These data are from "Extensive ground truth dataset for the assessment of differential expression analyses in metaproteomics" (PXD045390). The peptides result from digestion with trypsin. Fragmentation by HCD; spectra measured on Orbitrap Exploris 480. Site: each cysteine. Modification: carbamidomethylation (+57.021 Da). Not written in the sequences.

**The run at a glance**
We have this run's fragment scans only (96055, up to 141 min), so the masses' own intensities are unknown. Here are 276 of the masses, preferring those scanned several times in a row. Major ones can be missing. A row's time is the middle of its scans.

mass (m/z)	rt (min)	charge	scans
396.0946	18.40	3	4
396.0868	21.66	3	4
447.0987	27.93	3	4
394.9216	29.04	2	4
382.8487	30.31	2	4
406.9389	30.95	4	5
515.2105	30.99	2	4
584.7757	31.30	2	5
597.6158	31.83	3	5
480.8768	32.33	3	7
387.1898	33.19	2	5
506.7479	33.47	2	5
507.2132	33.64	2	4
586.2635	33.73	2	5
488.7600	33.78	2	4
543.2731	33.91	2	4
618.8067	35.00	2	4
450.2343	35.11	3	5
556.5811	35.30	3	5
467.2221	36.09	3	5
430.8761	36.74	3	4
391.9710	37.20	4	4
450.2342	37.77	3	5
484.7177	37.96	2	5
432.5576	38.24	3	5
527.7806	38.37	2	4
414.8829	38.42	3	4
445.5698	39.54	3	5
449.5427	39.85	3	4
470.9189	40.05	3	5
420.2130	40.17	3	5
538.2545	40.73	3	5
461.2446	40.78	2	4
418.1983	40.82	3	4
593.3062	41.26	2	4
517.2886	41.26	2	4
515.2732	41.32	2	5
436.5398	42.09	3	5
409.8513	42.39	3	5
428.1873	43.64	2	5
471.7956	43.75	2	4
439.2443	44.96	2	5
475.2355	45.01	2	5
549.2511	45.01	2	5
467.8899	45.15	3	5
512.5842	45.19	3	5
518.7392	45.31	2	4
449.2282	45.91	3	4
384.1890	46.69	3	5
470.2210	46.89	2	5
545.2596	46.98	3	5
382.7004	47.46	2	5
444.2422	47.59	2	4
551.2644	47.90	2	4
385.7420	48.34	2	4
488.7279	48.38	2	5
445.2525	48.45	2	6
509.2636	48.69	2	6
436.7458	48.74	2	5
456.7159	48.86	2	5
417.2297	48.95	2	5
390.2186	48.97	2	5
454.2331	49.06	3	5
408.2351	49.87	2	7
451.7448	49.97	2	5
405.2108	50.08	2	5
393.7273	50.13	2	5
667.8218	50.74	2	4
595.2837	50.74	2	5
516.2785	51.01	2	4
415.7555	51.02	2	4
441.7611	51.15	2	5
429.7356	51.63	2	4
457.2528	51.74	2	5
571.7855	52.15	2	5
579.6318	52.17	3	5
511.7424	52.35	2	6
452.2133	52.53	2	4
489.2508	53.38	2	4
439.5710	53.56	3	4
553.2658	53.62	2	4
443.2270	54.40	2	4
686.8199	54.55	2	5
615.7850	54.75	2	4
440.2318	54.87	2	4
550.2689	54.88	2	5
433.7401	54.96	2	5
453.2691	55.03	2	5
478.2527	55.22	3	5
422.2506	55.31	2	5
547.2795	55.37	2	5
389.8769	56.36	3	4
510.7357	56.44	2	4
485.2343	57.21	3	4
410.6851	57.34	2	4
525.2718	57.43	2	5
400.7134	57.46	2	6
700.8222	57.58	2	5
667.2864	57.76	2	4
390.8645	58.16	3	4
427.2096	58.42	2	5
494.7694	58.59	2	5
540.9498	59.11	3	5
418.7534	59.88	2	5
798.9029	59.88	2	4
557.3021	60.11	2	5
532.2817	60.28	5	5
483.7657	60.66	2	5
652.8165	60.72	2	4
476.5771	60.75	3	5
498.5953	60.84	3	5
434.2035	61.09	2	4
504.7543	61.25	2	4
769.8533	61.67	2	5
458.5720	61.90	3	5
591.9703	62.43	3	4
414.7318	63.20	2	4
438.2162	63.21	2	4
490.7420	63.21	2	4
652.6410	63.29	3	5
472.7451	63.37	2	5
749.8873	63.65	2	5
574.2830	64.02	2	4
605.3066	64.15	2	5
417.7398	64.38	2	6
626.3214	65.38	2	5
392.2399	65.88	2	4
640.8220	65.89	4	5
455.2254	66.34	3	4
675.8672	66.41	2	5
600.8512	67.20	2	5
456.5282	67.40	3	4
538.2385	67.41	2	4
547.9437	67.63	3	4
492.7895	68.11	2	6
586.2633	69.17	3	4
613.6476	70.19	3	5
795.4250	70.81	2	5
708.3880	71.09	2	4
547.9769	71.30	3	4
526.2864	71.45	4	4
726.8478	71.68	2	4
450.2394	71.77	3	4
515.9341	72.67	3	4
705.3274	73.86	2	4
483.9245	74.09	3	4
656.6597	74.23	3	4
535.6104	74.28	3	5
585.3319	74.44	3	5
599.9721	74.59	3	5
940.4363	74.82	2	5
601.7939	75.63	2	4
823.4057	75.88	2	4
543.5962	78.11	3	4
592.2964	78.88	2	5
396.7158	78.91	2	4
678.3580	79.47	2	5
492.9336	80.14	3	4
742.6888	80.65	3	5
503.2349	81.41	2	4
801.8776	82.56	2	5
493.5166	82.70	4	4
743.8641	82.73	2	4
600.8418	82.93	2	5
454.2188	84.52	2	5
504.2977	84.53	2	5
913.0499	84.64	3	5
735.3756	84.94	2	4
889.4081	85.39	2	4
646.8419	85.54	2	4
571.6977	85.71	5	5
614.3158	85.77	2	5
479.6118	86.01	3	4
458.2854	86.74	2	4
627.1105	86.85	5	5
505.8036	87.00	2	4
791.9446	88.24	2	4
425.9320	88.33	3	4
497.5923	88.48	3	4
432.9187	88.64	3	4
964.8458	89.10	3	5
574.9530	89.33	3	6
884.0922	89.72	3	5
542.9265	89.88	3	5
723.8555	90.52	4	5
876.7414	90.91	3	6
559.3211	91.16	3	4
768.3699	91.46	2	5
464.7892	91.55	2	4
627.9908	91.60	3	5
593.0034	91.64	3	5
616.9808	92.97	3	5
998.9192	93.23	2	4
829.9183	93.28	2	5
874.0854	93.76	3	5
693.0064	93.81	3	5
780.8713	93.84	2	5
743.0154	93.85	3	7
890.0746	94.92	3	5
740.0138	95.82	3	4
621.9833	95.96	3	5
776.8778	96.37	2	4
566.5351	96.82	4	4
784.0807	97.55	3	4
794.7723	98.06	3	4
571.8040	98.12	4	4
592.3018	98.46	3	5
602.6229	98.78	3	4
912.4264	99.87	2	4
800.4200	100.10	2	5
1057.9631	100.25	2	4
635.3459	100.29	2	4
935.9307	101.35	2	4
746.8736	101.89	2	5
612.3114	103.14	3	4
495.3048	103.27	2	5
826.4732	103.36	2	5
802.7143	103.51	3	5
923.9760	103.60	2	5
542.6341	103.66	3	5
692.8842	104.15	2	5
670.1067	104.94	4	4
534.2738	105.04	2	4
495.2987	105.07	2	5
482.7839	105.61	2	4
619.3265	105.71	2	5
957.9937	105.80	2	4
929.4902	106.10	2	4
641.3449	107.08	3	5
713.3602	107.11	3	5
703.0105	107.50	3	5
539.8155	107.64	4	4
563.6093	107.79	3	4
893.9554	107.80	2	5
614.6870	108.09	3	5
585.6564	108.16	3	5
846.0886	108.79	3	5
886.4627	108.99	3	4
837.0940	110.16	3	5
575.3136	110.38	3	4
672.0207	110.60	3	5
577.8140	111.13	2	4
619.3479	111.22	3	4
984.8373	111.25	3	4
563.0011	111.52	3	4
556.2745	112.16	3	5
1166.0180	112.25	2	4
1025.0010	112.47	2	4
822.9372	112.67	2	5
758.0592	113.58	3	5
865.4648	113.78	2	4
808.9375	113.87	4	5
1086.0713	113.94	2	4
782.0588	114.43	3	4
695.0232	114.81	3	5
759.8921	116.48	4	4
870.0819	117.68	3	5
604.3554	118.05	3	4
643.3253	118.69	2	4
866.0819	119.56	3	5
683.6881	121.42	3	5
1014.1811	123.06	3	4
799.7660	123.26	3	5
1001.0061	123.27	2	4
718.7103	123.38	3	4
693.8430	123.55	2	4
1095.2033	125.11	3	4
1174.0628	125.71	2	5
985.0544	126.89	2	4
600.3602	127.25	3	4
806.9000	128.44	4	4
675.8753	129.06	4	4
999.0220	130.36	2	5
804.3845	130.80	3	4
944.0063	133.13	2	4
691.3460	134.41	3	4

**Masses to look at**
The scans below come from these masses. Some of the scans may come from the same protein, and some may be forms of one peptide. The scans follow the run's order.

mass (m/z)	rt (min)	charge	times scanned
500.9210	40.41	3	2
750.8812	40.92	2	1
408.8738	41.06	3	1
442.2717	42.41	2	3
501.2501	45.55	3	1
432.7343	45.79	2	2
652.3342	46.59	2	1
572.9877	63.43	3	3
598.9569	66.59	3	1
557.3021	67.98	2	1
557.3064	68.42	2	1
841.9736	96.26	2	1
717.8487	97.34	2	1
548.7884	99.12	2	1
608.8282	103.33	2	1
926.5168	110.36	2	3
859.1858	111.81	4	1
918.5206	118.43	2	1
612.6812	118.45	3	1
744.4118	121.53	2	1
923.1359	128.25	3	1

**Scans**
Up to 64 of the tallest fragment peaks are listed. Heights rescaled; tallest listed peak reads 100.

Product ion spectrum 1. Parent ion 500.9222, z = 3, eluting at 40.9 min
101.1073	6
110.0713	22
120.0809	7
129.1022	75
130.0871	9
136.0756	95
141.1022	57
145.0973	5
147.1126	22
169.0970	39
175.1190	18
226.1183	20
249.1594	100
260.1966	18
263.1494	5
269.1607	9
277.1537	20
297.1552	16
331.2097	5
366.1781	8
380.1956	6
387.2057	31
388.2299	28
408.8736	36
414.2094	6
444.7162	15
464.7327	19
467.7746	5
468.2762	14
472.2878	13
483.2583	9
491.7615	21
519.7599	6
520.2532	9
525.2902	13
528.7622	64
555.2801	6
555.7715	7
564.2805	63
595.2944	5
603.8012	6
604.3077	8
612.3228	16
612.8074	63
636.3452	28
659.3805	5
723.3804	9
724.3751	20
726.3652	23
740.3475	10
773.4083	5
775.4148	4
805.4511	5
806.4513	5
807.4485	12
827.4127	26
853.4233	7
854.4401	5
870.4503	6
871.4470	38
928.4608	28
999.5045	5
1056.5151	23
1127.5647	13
Peptide candidates:
* LYPAGATTNSHGGVR [very strong]
Source protein: Dihydroorotase (pyrC, Q1MM16, Rhizobium johnstonii)
Peaks accounted for: 175.12 y1; 331.21 y3; 388.23 y4; 525.29 y5; 263.15 y5²⁺; 612.32 y6; 726.37 y7; 827.41 y8; 414.21 y8²⁺; 928.46 y9; 464.73 y9²⁺; 999.50 y10; 1056.52 y11; 528.76 y11²⁺; 1127.56 y12; 564.28 y12²⁺; 612.81 y13²⁺; 408.87 y13³⁺; 277.15 b2; 595.29 y6-NH3; 519.76 y11-H2O²⁺; 520.25 y11-NH3²⁺; 555.28 y12-H2O²⁺; 555.77 y12-NH3²⁺; 603.80 y13-H2O²⁺; 249.16 a2; 141.10 internal-PA-CO; 169.10 internal-PA; 226.12 internal-PAG; 297.16 internal-PAGA; 110.07 immonium H; 136.08 immonium Y; 604.31 y13-H2O²⁺ iso1

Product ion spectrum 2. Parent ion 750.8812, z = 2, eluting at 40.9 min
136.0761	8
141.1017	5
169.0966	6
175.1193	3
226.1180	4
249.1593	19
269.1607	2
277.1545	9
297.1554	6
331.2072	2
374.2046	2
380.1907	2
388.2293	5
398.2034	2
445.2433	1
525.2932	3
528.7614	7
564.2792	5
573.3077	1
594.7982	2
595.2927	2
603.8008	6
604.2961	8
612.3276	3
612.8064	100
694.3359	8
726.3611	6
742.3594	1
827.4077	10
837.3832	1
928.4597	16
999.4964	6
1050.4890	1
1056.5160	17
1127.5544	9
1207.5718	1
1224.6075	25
The same neutral mass as scan 1, in a different charge state and at about the same time. The peaks in common include that scan's y8, y9, y10, y11, y11²⁺, y12, y12²⁺ and y13²⁺.
Peptide candidates:
* LYPAGATTNSHGGVR [very strong]
Source protein: Dihydroorotase (pyrC, Q1MM16, Rhizobium johnstonii)
Peaks accounted for: 175.12 y1; 331.21 y3; 388.23 y4; 525.29 y5; 612.33 y6; 726.36 y7; 827.41 y8; 928.46 y9; 999.50 y10; 1056.52 y11; 528.76 y11²⁺; 1127.55 y12; 564.28 y12²⁺; 1224.61 y13; 612.81 y13²⁺; 694.34 y14²⁺; 277.15 b2; 374.20 b3; 445.24 b4; 573.31 b6; 595.29 y6-NH3; 1207.57 y13-NH3; 603.80 y13-H2O²⁺; 604.30 y13-NH3²⁺; 249.16 a2; 742.36 precursor-NH3²⁺; 141.10 internal-PA-CO; 169.10 internal-PA; 226.12 internal-PAG; 297.16 internal-PAGA; 398.20 internal-PAGAT; 136.08 immonium Y

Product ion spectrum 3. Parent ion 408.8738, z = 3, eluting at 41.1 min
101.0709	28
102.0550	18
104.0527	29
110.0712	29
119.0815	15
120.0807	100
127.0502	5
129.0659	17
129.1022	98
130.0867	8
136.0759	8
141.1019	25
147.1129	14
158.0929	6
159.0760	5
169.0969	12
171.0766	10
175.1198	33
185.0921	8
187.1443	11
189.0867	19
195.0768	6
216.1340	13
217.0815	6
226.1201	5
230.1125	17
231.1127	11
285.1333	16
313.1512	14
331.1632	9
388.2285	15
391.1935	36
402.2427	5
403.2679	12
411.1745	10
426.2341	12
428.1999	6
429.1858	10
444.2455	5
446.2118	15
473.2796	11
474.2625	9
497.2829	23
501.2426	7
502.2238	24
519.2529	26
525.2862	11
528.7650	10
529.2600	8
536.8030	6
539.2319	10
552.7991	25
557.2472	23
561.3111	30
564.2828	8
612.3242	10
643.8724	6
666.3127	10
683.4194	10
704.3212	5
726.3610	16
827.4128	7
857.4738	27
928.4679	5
Against scan 1, this peptide measures about 276.15 Da lighter. Shared peaks include that scan's y4, y5, y6, y7, y8, y9, y11²⁺ and y12²⁺.
Peptide candidates:
* PAGATTNSHGGVR [very strong]
Source protein: Dihydroorotase (pyrC, Q1MM16, Rhizobium johnstonii)
Peaks accounted for: 175.12 y1; 388.23 y4; 525.29 y5; 612.32 y6; 726.36 y7; 827.41 y8; 928.47 y9; 528.77 y11²⁺; 564.28 y12²⁺; 169.10 b2; 226.12 b3; 158.09 y1-NH3; 141.10 a2; 110.07 immonium H

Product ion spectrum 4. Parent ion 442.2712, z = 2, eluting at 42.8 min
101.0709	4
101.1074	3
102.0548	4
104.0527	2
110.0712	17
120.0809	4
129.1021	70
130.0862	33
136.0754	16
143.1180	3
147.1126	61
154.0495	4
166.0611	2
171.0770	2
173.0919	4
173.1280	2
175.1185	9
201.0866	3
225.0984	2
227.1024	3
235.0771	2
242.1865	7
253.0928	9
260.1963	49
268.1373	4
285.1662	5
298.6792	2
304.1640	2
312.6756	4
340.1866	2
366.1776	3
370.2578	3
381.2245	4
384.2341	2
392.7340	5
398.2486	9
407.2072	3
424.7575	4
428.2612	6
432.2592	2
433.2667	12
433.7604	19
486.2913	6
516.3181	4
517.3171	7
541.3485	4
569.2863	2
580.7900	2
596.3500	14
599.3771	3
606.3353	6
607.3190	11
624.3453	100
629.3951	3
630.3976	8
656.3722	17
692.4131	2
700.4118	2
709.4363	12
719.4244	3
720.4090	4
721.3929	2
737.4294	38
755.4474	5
Peptide candidates:
* QRLPELK [weak]
Source protein: Dihydroorotase (pyrC, Q1MM16, Rhizobium johnstonii), if the peptide is right
Peaks accounted for: 147.11 y1; 260.20 y2; 486.29 y4; 599.38 y5; 285.17 b2; 398.25 b3; 624.35 b5; 312.68 b5²⁺; 737.43 b6; 129.10 y1-H2O; 130.09 y1-NH3; 242.19 y2-H2O; 268.14 b2-NH3; 381.22 b3-NH3; 606.34 b5-H2O; 607.32 b5-NH3; 304.16 b5-NH3²⁺; 719.42 b6-H2O; 720.41 b6-NH3; 101.07 a1; 370.26 a3; 596.35 a5; 709.44 a6; 433.27 precursor-H2O²⁺; 433.76 precursor-NH3²⁺; 227.10 internal-PE; 340.19 internal-LPE; 101.11 immonium K; 102.05 immonium E

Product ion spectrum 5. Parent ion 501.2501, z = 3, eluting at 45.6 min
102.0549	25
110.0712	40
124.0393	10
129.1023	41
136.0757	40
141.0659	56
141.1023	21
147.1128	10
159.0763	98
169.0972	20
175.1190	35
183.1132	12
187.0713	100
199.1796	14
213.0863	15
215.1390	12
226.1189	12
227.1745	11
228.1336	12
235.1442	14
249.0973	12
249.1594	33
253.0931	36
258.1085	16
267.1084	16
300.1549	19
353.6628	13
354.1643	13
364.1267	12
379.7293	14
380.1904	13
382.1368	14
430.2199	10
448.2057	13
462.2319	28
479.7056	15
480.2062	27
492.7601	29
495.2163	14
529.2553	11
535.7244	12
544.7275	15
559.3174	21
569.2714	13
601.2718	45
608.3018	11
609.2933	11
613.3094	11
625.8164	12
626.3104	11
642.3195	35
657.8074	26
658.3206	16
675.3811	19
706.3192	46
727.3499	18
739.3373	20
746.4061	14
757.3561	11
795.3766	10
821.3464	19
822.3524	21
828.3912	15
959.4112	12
Against scan 2, the neutral mass is about 0.98 Da heavier. The peaks in common include scan 2's y1. Moved by the same mass, divided by the ion's charge: that scan's y7 to 727.35, y8 to 828.39, y11²⁺ to 529.26.
Peptide candidates:
* LYPAGATTN[Deamidated]SHGGVR [weak]
Source protein: Dihydroorotase (pyrC, Q1MM16, Rhizobium johnstonii), if the peptide is right
Peaks accounted for: 175.12 y1; 727.35 y7; 828.39 y8; 529.26 y11²⁺; 249.16 a2; 110.07 immonium H; 136.08 immonium Y

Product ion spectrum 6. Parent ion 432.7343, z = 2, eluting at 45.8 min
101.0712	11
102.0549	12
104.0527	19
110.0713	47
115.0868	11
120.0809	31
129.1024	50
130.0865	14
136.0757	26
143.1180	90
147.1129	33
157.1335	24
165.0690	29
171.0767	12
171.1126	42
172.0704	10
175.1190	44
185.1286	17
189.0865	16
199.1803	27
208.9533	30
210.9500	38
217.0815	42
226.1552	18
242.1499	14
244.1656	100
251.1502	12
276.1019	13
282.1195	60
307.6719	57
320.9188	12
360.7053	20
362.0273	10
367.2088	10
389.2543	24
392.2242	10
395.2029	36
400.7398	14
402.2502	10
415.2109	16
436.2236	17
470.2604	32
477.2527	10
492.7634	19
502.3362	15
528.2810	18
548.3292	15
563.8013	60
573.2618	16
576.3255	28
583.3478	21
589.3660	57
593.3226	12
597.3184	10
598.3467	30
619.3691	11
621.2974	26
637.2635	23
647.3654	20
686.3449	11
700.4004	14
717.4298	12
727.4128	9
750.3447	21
Peptide candidates:
* M[Oxidation]QSITIR [strong]
Source protein: Dihydroorotase (pyrC, Q1MM16, Rhizobium johnstonii)
Peaks accounted for: 175.12 y1; 389.25 y3; 502.34 y4; 589.37 y5; 717.43 y6; 276.10 b2; 700.40 y6-NH3; 101.07 immonium Q; 104.05 immonium M

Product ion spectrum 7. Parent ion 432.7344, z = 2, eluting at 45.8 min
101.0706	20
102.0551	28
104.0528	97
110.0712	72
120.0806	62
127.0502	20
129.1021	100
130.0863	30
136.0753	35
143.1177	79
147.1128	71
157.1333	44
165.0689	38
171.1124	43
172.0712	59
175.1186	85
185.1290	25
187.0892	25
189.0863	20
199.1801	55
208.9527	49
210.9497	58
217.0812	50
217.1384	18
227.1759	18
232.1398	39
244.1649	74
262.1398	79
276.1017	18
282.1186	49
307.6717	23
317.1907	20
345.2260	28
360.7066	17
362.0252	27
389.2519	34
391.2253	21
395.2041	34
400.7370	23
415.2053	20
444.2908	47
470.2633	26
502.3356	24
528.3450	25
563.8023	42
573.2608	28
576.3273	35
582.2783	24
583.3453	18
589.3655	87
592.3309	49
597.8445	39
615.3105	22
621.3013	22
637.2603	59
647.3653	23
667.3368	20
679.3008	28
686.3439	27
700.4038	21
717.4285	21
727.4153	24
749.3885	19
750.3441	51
The same precursor as scan 6 and at about the same time. The peaks in common include scan 6's b2, y1, y3, y4, y5 and y6.
Peptide candidates:
* M[Oxidation]QSITIR [strong]
Source protein: Dihydroorotase (pyrC, Q1MM16, Rhizobium johnstonii)
Peaks accounted for: 175.12 y1; 389.25 y3; 502.34 y4; 589.37 y5; 717.43 y6; 276.10 b2; 700.40 y6-NH3; 400.74 precursor-CH4SO²⁺; 101.07 immonium Q; 104.05 immonium M

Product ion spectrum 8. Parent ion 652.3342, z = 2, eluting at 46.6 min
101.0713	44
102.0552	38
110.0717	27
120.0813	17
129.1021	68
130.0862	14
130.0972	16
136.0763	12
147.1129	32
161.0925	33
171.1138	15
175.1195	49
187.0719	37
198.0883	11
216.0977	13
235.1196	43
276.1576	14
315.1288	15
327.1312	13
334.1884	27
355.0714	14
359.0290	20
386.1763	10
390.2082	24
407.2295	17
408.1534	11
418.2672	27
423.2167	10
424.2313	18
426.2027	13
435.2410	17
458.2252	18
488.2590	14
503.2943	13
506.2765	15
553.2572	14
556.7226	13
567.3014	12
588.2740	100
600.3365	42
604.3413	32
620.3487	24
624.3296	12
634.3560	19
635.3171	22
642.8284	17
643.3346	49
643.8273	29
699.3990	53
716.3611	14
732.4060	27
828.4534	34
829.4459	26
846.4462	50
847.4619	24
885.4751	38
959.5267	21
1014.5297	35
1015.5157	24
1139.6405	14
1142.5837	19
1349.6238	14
Peptide candidates:
* QSELNQTISQR [very strong]
Source protein: DNA recombination protein RmuC homolog (RL0428, Q1MM83, Rhizobium johnstonii)
Peaks accounted for: 175.12 y1; 390.21 y3; 503.29 y4; 604.34 y5; 732.41 y6; 846.45 y7; 959.53 y8; 216.10 b2; 458.23 b4; 198.09 b2-H2O; 327.13 b3-H2O; 101.07 a1; 643.33 precursor-H2O²⁺; 643.83 precursor-NH3²⁺; 102.06 immonium E

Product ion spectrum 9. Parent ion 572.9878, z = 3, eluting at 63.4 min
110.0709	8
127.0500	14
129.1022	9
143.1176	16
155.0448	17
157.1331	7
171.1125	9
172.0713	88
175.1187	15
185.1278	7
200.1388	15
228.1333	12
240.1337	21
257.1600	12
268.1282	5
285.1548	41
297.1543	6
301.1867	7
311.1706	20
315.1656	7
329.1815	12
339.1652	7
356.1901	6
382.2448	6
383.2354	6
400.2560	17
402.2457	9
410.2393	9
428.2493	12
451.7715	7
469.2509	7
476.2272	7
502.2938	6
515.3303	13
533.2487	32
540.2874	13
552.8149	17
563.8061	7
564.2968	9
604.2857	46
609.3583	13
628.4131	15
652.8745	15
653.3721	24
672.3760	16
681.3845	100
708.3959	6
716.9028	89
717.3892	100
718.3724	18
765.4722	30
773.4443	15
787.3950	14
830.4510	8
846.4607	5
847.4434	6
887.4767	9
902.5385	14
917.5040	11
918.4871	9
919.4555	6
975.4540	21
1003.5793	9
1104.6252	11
Peptide candidates:
* GNLAGSITTHHLIINR [very strong]
Source protein: Dihydroorotase (pyrC, Q1MM16, Rhizobium johnstonii)
Peaks accounted for: 175.12 y1; 402.25 y3; 515.33 y4; 628.41 y5; 765.47 y6; 383.24 y6²⁺; 902.54 y7; 451.77 y7²⁺; 1003.58 y8; 502.29 y8²⁺; 1104.63 y9; 552.81 y9²⁺; 609.36 y10²⁺; 652.87 y11²⁺; 681.38 y12²⁺; 716.90 y13²⁺; 773.44 y14²⁺; 172.07 b2; 285.15 b3; 356.19 b4; 672.38 y12-H2O²⁺; 708.40 y13-NH3²⁺; 155.04 b2-NH3; 268.13 b3-NH3; 339.17 b4-NH3; 257.16 a3; 157.13 internal-LA-CO; 185.13 internal-LA; 200.14 internal-NL-CO; 228.13 internal-NL; 329.18 internal-LAGS; 110.07 immonium H
Probable co-eluting peptide: VGTGIIAGGPM[Oxidation]R, charge 2, m/z 572.81; its peaks: 315.17 b4; 428.25 b5; 476.23 y4; 533.25 y5; 604.29 y6; 830.45 y8; 887.48 y9

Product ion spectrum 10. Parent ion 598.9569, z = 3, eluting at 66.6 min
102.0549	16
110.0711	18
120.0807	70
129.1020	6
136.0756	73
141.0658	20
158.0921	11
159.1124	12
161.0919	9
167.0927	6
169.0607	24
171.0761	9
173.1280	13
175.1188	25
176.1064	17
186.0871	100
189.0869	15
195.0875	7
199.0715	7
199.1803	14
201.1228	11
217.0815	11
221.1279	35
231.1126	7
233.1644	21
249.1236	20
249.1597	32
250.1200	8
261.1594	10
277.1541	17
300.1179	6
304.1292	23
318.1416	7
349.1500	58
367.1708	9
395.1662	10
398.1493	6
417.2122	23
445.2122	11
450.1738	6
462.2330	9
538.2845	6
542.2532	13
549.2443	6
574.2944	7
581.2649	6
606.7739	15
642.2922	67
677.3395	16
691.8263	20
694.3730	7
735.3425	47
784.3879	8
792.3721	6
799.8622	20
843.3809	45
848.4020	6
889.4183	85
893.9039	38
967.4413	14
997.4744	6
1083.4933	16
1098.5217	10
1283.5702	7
Peptide candidates:
* VTMEHVTTSDGVDYIK [strong]
Source protein: Dihydroorotase (pyrC, Q1MM16, Rhizobium johnstonii)
Peaks accounted for: 538.28 y4; 694.37 y6; 997.47 y9; 1098.52 y10; 848.40 y15²⁺; 201.12 b2; 129.10 y1-H2O; 677.34 y6-NH3; 792.37 y7-NH3; 173.13 a2; 102.05 immonium E; 110.07 immonium H; 136.08 immonium Y
Probable co-eluting peptide: ANYLFTSESVAEGHPDKVCDR, charge 4, m/z 599.53; its peaks: 175.12 y1; 186.09 b2; 349.15 b3; 450.17 y3; 462.23 b4; 549.24 y4; 889.42 y7; 1083.49 y9; 1283.57 y11

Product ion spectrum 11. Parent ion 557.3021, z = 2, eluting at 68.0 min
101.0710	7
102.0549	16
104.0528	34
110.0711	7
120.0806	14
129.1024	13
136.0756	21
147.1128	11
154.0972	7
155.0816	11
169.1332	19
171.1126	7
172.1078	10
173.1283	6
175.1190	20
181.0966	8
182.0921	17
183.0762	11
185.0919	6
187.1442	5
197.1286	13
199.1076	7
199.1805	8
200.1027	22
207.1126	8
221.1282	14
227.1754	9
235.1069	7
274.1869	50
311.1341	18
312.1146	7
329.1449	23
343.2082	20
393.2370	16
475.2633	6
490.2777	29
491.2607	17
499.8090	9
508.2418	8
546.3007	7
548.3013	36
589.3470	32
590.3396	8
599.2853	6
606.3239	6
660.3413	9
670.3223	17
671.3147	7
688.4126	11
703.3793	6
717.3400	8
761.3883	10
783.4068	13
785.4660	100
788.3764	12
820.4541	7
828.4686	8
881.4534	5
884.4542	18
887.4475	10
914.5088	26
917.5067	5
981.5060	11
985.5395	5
Peptide candidates:
* QAEPVVFPAR [strong]
Source protein: Dihydroorotase (pyrC, Q1MM16, Rhizobium johnstonii)
Peaks accounted for: 175.12 y1; 343.21 y3; 490.28 y4; 589.35 y5; 688.41 y6; 785.47 y7; 393.24 y7²⁺; 914.51 y8; 985.54 y9; 200.10 b2; 329.14 b3; 182.09 b2-H2O; 183.08 b2-NH3; 311.13 b3-H2O; 508.24 b5-NH3; 606.32 b6-H2O; 101.07 a1; 172.11 a2; 548.30 precursor-H2O²⁺; 169.13 internal-PV-CO; 197.13 internal-PV; 102.05 immonium E; 120.08 immonium F
Probable co-eluting peptide: MPTLAAM[Oxidation]AYK, charge 2, m/z 556.78; its peaks: 147.11 y1; 599.29 y5; 670.32 y6; 783.41 y7; 884.45 y8; 981.51 y9

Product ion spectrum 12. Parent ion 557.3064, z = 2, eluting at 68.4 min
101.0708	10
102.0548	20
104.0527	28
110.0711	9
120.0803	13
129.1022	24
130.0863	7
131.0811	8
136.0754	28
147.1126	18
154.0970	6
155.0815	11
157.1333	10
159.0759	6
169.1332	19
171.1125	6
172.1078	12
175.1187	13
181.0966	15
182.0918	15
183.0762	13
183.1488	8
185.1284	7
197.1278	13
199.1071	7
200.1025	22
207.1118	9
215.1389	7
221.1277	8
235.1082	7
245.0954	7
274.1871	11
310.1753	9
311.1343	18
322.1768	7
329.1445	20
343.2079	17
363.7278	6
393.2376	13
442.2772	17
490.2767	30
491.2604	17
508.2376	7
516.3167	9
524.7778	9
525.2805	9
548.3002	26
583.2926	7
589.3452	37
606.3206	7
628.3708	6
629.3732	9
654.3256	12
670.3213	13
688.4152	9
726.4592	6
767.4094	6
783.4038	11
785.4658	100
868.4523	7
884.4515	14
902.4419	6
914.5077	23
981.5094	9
The same precursor as scan 11 and at about the same time. Shared peaks include scan 11's y1, y3, y4, y5, y6, y7, y7²⁺ and y8.
Peptide candidates:
* QAEPVVFPAR [very strong]
Source protein: Dihydroorotase (pyrC, Q1MM16, Rhizobium johnstonii)
Peaks accounted for: 175.12 y1; 343.21 y3; 490.28 y4; 589.35 y5; 688.42 y6; 785.47 y7; 393.24 y7²⁺; 914.51 y8; 200.10 b2; 329.14 b3; 868.45 b8; 182.09 b2-H2O; 183.08 b2-NH3; 311.13 b3-H2O; 508.24 b5-NH3; 606.32 b6-H2O; 101.07 a1; 172.11 a2; 548.30 precursor-H2O²⁺; 169.13 internal-PV-CO; 197.13 internal-PV; 102.05 immonium E; 120.08 immonium F
Probable co-eluting peptide: MPTLAAM[Oxidation]AYK, charge 2, m/z 556.78; its peaks: 147.11 y1; 310.18 y2; 670.32 y6; 783.40 y7; 884.45 y8; 981.51 y9

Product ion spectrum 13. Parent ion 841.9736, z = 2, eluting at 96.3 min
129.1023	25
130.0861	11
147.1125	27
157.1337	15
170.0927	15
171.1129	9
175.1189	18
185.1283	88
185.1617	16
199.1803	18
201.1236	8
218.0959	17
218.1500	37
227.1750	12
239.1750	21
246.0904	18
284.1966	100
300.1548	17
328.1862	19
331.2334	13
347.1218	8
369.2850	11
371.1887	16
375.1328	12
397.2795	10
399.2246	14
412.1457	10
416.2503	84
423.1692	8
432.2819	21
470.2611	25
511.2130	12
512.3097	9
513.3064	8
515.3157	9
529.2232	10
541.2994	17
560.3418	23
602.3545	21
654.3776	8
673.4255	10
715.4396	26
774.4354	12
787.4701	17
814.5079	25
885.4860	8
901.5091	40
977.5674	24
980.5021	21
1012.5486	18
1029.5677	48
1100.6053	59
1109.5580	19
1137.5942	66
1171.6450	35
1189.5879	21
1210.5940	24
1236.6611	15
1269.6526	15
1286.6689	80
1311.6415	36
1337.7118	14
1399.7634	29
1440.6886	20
Peptide candidates:
* LAVIDAAQNNIQTLAK [very strong]
Source protein: DNA recombination protein RmuC homolog (RL0428, Q1MM83, Rhizobium johnstonii)
Peaks accounted for: 147.11 y1; 218.15 y2; 331.23 y3; 432.28 y4; 560.34 y5; 673.43 y6; 787.47 y7; 901.51 y8; 1029.57 y9; 1100.61 y10; 1171.65 y11; 1286.67 y12; 1399.76 y13; 185.13 b2; 284.20 b3; 397.28 b4; 512.31 b5; 654.38 b7; 129.10 y1-H2O; 130.09 y1-NH3; 201.12 y2-NH3; 1012.55 y9-NH3; 1269.65 y12-NH3; 157.13 a2; 369.29 a4; 171.11 internal-AV; 300.15 internal-IDA; 328.19 internal-VID; 399.22 internal-AVID

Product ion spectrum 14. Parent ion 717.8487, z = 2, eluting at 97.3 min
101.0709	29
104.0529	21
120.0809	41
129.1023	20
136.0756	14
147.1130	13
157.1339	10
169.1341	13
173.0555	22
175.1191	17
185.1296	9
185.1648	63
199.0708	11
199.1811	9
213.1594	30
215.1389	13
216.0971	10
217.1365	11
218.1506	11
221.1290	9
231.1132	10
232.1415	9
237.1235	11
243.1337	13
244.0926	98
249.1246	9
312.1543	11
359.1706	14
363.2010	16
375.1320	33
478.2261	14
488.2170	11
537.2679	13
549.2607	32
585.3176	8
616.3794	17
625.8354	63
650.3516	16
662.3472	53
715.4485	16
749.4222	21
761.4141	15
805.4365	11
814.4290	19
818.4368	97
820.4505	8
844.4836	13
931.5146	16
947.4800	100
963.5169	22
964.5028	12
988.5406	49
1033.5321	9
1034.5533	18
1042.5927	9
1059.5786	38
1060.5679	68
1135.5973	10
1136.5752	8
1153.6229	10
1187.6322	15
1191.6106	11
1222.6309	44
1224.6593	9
Peptide candidates:
* DGAMLEGVIADTSR [very strong]
Source protein: Dihydroorotase (pyrC, Q1MM16, Rhizobium johnstonii)
Peaks accounted for: 175.12 y1; 363.20 y3; 478.23 y4; 549.26 y5; 662.35 y6; 761.41 y7; 818.44 y8; 947.48 y9; 1060.57 y10; 1191.61 y11; 173.06 b2; 244.09 b3; 375.13 b4; 488.22 b5; 216.10 a3; 157.13 internal-IA-CO; 185.13 internal-IA; 185.16 internal-VI-CO; 213.16 internal-VI; 215.14 internal-LE-CO; 243.13 internal-LE; 104.05 immonium M

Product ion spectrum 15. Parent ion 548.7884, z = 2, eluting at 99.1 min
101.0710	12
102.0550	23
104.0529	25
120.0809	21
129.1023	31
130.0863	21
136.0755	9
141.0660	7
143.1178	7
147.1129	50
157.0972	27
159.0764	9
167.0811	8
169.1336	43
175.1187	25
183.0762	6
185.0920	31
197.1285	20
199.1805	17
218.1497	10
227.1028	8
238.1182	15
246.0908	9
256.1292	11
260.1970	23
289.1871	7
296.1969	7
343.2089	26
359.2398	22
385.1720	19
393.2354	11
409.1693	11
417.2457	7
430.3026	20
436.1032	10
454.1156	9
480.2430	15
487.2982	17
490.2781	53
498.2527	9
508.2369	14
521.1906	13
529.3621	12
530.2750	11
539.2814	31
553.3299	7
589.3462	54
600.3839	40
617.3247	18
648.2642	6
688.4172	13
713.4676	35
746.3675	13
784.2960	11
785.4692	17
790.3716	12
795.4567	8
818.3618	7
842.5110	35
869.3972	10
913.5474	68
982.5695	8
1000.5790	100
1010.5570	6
Compared with scan 11, this peptide measures about 17.03 Da lighter. Shared peaks include that scan's y1, y3, y4, y5, y6, y7 and y7²⁺. Shifted by that mass: that scan's b2 to 183.08.
Peptide candidates:
* [Gln->pyro-Glu]-QAEPVVFPAR [strong]
Source protein: Dihydroorotase (pyrC, Q1MM16, Rhizobium johnstonii)
Peaks accounted for: 175.12 y1; 343.21 y3; 490.28 y4; 589.35 y5; 688.42 y6; 785.47 y7; 393.24 y7²⁺; 183.08 b2; 409.17 b4; 508.24 b5; 480.24 a5; 101.07 immonium Q; 102.06 immonium E; 120.08 immonium F

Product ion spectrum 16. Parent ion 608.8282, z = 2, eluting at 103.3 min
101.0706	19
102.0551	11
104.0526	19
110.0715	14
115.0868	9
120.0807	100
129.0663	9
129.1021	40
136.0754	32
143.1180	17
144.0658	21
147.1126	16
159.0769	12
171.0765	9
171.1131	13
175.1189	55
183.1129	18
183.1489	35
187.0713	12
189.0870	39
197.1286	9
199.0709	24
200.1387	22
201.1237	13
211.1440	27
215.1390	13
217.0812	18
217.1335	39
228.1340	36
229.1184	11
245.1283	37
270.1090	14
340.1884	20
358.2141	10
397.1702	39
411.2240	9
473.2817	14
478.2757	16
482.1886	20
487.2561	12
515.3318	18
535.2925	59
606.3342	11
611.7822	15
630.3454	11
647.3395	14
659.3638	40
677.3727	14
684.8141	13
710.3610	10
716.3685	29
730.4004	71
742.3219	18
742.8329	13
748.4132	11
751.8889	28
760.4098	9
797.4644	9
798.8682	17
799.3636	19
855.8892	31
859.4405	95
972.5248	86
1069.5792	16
Peptide candidates:
* FPLEAWNAIR [very strong]
Source protein: DNA recombination protein RmuC homolog (RL0428, Q1MM83, Rhizobium johnstonii)
Peaks accounted for: 175.12 y1; 473.28 y4; 659.36 y5; 730.40 y6; 859.44 y7; 972.52 y8; 1069.58 y9; 535.29 y9²⁺; 245.13 b2; 358.21 b3; 487.26 b4; 217.13 a2; 183.15 internal-PL-CO; 211.14 internal-PL; 340.19 internal-PLE; 411.22 internal-PLEA; 102.06 immonium E; 120.08 immonium F

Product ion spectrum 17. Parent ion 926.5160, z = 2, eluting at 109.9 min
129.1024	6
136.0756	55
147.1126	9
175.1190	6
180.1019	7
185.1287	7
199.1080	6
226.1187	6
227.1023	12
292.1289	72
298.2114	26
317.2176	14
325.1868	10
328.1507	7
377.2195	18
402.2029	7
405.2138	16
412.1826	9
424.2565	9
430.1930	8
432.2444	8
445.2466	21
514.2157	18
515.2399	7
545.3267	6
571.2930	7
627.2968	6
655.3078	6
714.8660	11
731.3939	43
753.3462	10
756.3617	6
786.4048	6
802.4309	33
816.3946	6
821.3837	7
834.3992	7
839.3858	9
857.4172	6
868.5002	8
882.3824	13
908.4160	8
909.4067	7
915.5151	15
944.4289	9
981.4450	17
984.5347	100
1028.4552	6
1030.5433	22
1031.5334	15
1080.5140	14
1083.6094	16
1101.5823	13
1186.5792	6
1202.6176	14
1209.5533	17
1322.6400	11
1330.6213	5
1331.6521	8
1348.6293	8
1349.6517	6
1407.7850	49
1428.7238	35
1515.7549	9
Peptide candidates:
* AIIM[Oxidation]PNLVPPVVTSADAK [strong]
Source protein: Dihydroorotase (pyrC, Q1MM16, Rhizobium johnstonii)
Peaks accounted for: 147.11 y1; 984.53 y10; 1083.61 y11; 1407.79 y14; 185.13 b2; 298.21 b3; 445.25 b4; 868.50 b8; 129.10 y1-H2O; 325.19 internal-PNL; 424.26 internal-PNLV
Probable co-eluting peptide: TAETELEVVEGMQFDR, charge 2, m/z 927.43; its peaks: 175.12 y1; 882.38 y7; 981.45 y8; 1080.51 y9; 1209.55 y10; 1322.64 y11

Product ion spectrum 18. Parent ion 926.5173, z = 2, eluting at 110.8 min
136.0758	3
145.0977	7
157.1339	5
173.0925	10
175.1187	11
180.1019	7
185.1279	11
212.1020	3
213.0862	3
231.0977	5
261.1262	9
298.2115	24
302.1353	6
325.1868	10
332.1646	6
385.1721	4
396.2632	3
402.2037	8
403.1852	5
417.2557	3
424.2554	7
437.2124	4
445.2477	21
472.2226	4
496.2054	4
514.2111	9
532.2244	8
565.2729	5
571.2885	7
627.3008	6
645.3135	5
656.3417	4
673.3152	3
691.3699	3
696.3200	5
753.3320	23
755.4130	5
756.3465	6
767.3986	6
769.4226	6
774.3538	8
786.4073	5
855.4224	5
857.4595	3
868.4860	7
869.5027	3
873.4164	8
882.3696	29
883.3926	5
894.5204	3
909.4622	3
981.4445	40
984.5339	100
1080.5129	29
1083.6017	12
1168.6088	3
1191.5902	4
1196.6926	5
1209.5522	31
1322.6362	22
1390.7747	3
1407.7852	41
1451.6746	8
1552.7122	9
The same precursor as scan 17. Recurring here: scan 17's b2, b3, b4, b8, y10, y11 and y14.
Peptide candidates:
* AIIM[Oxidation]PNLVPPVVTSADAK [strong]
Source protein: Dihydroorotase (pyrC, Q1MM16, Rhizobium johnstonii)
Peaks accounted for: 691.37 y7; 984.53 y10; 1083.60 y11; 1196.69 y12; 1407.79 y14; 185.13 b2; 298.21 b3; 445.25 b4; 656.34 b6; 769.42 b7; 868.49 b8; 157.13 a2; 894.52 precursor-CH4SO²⁺; 325.19 internal-PNL; 424.26 internal-PNLV; 472.22 internal-IM[Oxidation]PN
Probable co-eluting peptide: TAETELEVVEGMQFDR, charge 2, m/z 927.43; its peaks: 173.09 b2; 175.12 y1; 302.14 b3; 437.21 y3; 532.22 b5; 565.27 y4; 753.33 y6; 774.35 b7; 873.42 b8; 882.37 y7; 981.44 y8; 1080.51 y9; 1209.55 y10; 1322.64 y11; 1451.67 y12

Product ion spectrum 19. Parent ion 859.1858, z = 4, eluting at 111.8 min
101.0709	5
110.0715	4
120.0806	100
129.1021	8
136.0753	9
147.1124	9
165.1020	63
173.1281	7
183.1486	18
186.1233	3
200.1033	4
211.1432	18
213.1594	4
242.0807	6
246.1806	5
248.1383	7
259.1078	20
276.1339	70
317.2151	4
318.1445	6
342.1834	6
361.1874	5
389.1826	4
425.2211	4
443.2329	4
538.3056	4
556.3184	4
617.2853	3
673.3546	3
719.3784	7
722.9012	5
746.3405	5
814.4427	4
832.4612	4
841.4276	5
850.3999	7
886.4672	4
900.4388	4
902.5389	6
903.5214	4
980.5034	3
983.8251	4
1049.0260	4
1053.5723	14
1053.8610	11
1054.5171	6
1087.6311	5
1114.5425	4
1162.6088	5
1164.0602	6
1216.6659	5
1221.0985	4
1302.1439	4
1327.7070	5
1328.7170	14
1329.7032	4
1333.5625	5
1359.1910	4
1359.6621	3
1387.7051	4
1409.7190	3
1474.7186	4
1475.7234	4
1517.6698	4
Peptide candidates:
* FQPLMTLYLTEHTSPDDVEEGKNSGLITAVK [strong]
Source protein: Dihydroorotase (pyrC, Q1MM16, Rhizobium johnstonii)
Peaks accounted for: 147.11 y1; 246.18 y2; 317.22 y3; 902.54 y9; 1087.63 y11; 1216.67 y12; 722.90 y14²⁺; 886.47 y17²⁺; 980.50 y19²⁺; 1049.03 y20²⁺; 1164.06 y22²⁺; 1302.14 y24²⁺; 276.13 b2; 1474.72 b12; 129.10 y1-H2O; 1327.71 y13-H2O; 1328.72 y13-NH3; 259.11 b2-NH3; 248.14 a2; 183.15 internal-PL-CO; 186.12 internal-GK; 211.14 internal-PL; 342.18 internal-PLM; 443.23 internal-PLMT; 556.32 internal-PLMTL; 719.38 internal-PLMTLY; 101.07 immonium Q; 110.07 immonium H; 120.08 immonium F; 136.08 immonium Y; 1475.72 b12 iso1

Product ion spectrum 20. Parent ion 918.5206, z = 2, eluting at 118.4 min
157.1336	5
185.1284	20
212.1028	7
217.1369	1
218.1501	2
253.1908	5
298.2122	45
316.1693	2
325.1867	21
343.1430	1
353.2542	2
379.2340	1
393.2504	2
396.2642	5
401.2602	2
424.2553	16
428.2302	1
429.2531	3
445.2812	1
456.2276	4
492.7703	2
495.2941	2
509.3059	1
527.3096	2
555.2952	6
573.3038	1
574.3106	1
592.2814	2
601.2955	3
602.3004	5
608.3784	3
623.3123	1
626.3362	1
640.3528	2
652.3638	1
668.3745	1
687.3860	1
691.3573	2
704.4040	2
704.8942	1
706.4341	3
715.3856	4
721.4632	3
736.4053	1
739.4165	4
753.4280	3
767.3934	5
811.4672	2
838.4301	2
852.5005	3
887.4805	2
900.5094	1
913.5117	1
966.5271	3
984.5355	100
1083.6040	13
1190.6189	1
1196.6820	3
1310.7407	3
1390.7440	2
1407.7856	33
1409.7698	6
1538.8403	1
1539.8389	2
Against scan 17, this peptide measures about 15.99 Da lighter. Shared peaks include scan 17's b2, b3, y10, y11 and y14. Moved by the same mass: scan 17's b4 to 429.25, b8 to 852.50.
Peptide candidates:
* AIIMPNLVPPVVTSADAK [very strong]
Source protein: Dihydroorotase (pyrC, Q1MM16, Rhizobium johnstonii)
Peaks accounted for: 218.15 y2; 691.36 y7; 887.48 y9; 984.54 y10; 492.77 y10²⁺; 1083.60 y11; 1196.68 y12; 1310.74 y13; 1407.79 y14; 704.40 y14²⁺; 1538.84 y15; 185.13 b2; 298.21 b3; 429.25 b4; 640.35 b6; 753.43 b7; 852.50 b8; 966.53 y10-H2O; 1390.74 y14-NH3; 623.31 b6-NH3; 736.41 b7-NH3; 157.13 a2; 401.26 a4; 212.10 internal-PN; 325.19 internal-PNL; 343.14 internal-MPN; 393.25 internal-VPPV; 424.26 internal-PNLV; 456.23 internal-IMPN; 1539.84 y15 iso1

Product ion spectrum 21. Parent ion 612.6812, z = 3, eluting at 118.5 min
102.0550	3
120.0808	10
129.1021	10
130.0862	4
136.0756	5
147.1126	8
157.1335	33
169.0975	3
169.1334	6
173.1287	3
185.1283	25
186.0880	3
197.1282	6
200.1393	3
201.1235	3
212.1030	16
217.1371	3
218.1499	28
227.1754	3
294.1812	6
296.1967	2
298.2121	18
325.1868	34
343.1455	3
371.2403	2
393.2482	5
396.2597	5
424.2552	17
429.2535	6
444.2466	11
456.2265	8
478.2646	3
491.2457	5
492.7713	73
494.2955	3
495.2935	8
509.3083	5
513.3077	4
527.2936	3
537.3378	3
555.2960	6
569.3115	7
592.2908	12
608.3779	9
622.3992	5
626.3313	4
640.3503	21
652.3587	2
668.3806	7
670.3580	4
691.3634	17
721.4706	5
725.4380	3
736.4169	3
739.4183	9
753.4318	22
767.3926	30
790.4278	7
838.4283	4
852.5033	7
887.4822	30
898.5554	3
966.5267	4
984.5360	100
The same neutral mass as scan 20, at another charge and at about the same time. Shared peaks include scan 20's b6, b7, b8, y2, y7, y9, y10 and y10²⁺.
Peptide candidates:
* AIIMPNLVPPVVTSADAK [very strong]
Source protein: Dihydroorotase (pyrC, Q1MM16, Rhizobium johnstonii)
Peaks accounted for: 147.11 y1; 218.15 y2; 491.25 y5; 592.29 y6; 691.36 y7; 790.43 y8; 887.48 y9; 444.25 y9²⁺; 984.54 y10; 492.77 y10²⁺; 185.13 b2; 298.21 b3; 429.25 b4; 640.35 b6; 753.43 b7; 852.50 b8; 129.10 y1-H2O; 130.09 y1-NH3; 200.14 y2-H2O; 201.12 y2-NH3; 966.53 y10-H2O; 157.13 a2; 725.44 a7; 169.13 internal-VP-CO; 197.13 internal-VP; 212.10 internal-PN; 227.18 internal-II; 294.18 internal-VPP; 296.20 internal-PVV; 325.19 internal-PNL; 343.15 internal-MPN; 393.25 internal-VPPV; 424.26 internal-PNLV; 456.23 internal-IMPN; 494.30 internal-PPVVT

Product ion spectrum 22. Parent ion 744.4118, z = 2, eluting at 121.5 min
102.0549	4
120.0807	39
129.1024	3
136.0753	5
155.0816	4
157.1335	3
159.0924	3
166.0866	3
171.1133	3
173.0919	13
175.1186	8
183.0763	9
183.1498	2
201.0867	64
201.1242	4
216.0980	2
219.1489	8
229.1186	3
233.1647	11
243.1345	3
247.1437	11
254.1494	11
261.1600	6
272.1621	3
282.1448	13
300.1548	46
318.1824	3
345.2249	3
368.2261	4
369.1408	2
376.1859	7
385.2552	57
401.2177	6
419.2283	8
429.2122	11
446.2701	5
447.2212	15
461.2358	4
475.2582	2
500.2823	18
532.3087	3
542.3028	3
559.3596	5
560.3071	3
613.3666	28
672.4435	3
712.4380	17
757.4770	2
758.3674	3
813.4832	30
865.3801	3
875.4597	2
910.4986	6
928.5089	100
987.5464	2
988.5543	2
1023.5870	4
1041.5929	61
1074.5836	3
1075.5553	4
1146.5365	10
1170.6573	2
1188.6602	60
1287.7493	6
Peptide candidates:
* EAVFIDTVLDPLR [very strong]
Source protein: Dihydroorotase (pyrC, Q1MM16, Rhizobium johnstonii)
Peaks accounted for: 175.12 y1; 385.26 y3; 500.28 y4; 613.37 y5; 712.44 y6; 813.48 y7; 928.51 y8; 1041.59 y9; 1188.66 y10; 201.09 b2; 300.15 b3; 447.22 b4; 560.31 b5; 368.23 y3-NH3; 910.50 y8-H2O; 1023.59 y9-H2O; 1170.66 y10-H2O; 183.08 b2-H2O; 282.14 b3-H2O; 429.21 b4-H2O; 758.37 b7-H2O; 102.05 a1; 173.09 a2; 272.16 a3; 419.23 a4; 532.31 a5; 171.11 internal-AV; 201.12 internal-TV; 219.15 internal-VF-CO; 229.12 internal-ID; 233.16 internal-FI-CO; 247.14 internal-VF; 261.16 internal-FI; 318.18 internal-AVF; 376.19 internal-FID; 475.26 internal-VFID; 120.08 immonium F
Probable co-eluting peptide: EGEAVGPWAGSLSDEALLTGLR, charge 3, m/z 743.37; its peaks: 345.22 y3; 446.27 y4; 559.36 y5; 672.44 y6; 987.55 y9; 1074.58 y10

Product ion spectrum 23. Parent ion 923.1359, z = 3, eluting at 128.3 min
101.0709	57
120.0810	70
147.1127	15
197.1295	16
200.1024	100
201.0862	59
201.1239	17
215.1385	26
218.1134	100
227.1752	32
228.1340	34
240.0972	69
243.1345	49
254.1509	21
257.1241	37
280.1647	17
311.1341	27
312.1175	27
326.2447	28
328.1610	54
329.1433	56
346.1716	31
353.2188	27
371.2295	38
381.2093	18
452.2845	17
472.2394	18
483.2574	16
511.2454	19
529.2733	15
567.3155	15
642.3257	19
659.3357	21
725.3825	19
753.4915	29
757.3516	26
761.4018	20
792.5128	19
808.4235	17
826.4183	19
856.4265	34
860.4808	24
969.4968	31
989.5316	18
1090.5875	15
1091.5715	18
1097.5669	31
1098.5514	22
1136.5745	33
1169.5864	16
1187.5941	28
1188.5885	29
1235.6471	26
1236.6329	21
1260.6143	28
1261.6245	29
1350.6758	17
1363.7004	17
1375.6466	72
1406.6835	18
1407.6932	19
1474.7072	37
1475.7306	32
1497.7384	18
Peptide candidates:
* IETGAGPVTVFDPMFPLHWQVVQQA [strong]
Source protein: Dihydroorotase (pyrC, Q1MM16, Rhizobium johnstonii)
Peaks accounted for: 218.11 y2; 346.17 y3; 243.13 b2; 472.24 b5; 725.38 b8; 1187.59 b12; 200.10 y2-H2O; 201.09 y2-NH3; 328.16 y3-H2O; 329.14 y3-NH3; 1091.57 y9-NH3; 511.25 b6-H2O; 808.42 b9-H2O; 1169.59 b12-H2O; 215.14 a2; 254.15 internal-GPV; 659.34 internal-PVTVFD; 101.07 immonium Q; 120.08 immonium F; 1188.59 b12 iso1
Probable co-eluting peptide: VGLTVDYQIVDNFYAK, charge 2, m/z 922.97; its peaks: 147.11 y1; 371.23 b4; 642.33 y5; 757.35 y6; 969.50 y8; 989.53 b9; 1097.57 y9; 1375.65 y11

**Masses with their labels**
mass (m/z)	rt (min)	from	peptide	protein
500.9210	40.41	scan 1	LYPAGATTNSHGGVR	pyrC
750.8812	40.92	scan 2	LYPAGATTNSHGGVR	pyrC
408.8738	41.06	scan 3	PAGATTNSHGGVR	pyrC
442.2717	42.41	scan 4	QRLPELK (only a guess)	pyrC, if the peptide is right
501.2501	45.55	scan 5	LYPAGATTN[Deamidated]SHGGVR (uncertain)	pyrC, if the peptide is right
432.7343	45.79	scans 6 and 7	M[Oxidation]QSITIR	pyrC
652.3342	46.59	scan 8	QSELNQTISQR	DNA recombination protein RmuC homolog (Q1MM83)
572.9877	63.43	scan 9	GNLAGSITTHHLIINR	pyrC
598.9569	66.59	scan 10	VTMEHVTTSDGVDYIK	pyrC
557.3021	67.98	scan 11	QAEPVVFPAR	pyrC
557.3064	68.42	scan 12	QAEPVVFPAR	pyrC
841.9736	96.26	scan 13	LAVIDAAQNNIQTLAK	DNA recombination protein RmuC homolog (Q1MM83)
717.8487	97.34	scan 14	DGAMLEGVIADTSR	pyrC
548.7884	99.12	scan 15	[Gln->pyro-Glu]-QAEPVVFPAR	pyrC
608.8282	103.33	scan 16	FPLEAWNAIR	DNA recombination protein RmuC homolog (Q1MM83)
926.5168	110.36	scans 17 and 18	AIIM[Oxidation]PNLVPPVVTSADAK	pyrC
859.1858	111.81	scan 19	FQPLMTLYLTEHTSPDDVEEGKNSGLITAVK	pyrC
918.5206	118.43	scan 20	AIIMPNLVPPVVTSADAK	pyrC
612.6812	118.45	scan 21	AIIMPNLVPPVVTSADAK	pyrC
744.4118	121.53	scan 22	EAVFIDTVLDPLR	pyrC
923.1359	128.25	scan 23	IETGAGPVTVFDPMFPLHWQVVQQA	pyrC

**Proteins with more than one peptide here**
- Scans 1, 2, 3, 6, 7, 9, 10, 11, 12, 14, 15, 17, 18, 19, 20, 21, 22 and 23: 11 peptides of Dihydroorotase (pyrC, Q1MM16, Rhizobium johnstonii). These scans cover residues 1-7, 18-31, 36-53, 69-114, 150-162, 170-185, 189-204 and 314-348 of its 348 residues. Scans 4 and 5 may belong here too.
- Scans 8, 13 and 16: 3 peptides of DNA recombination protein RmuC homolog (RL0428, Q1MM83, Rhizobium johnstonii). These scans cover residues 88-98, 128-143 and 210-219 of its 408 residues.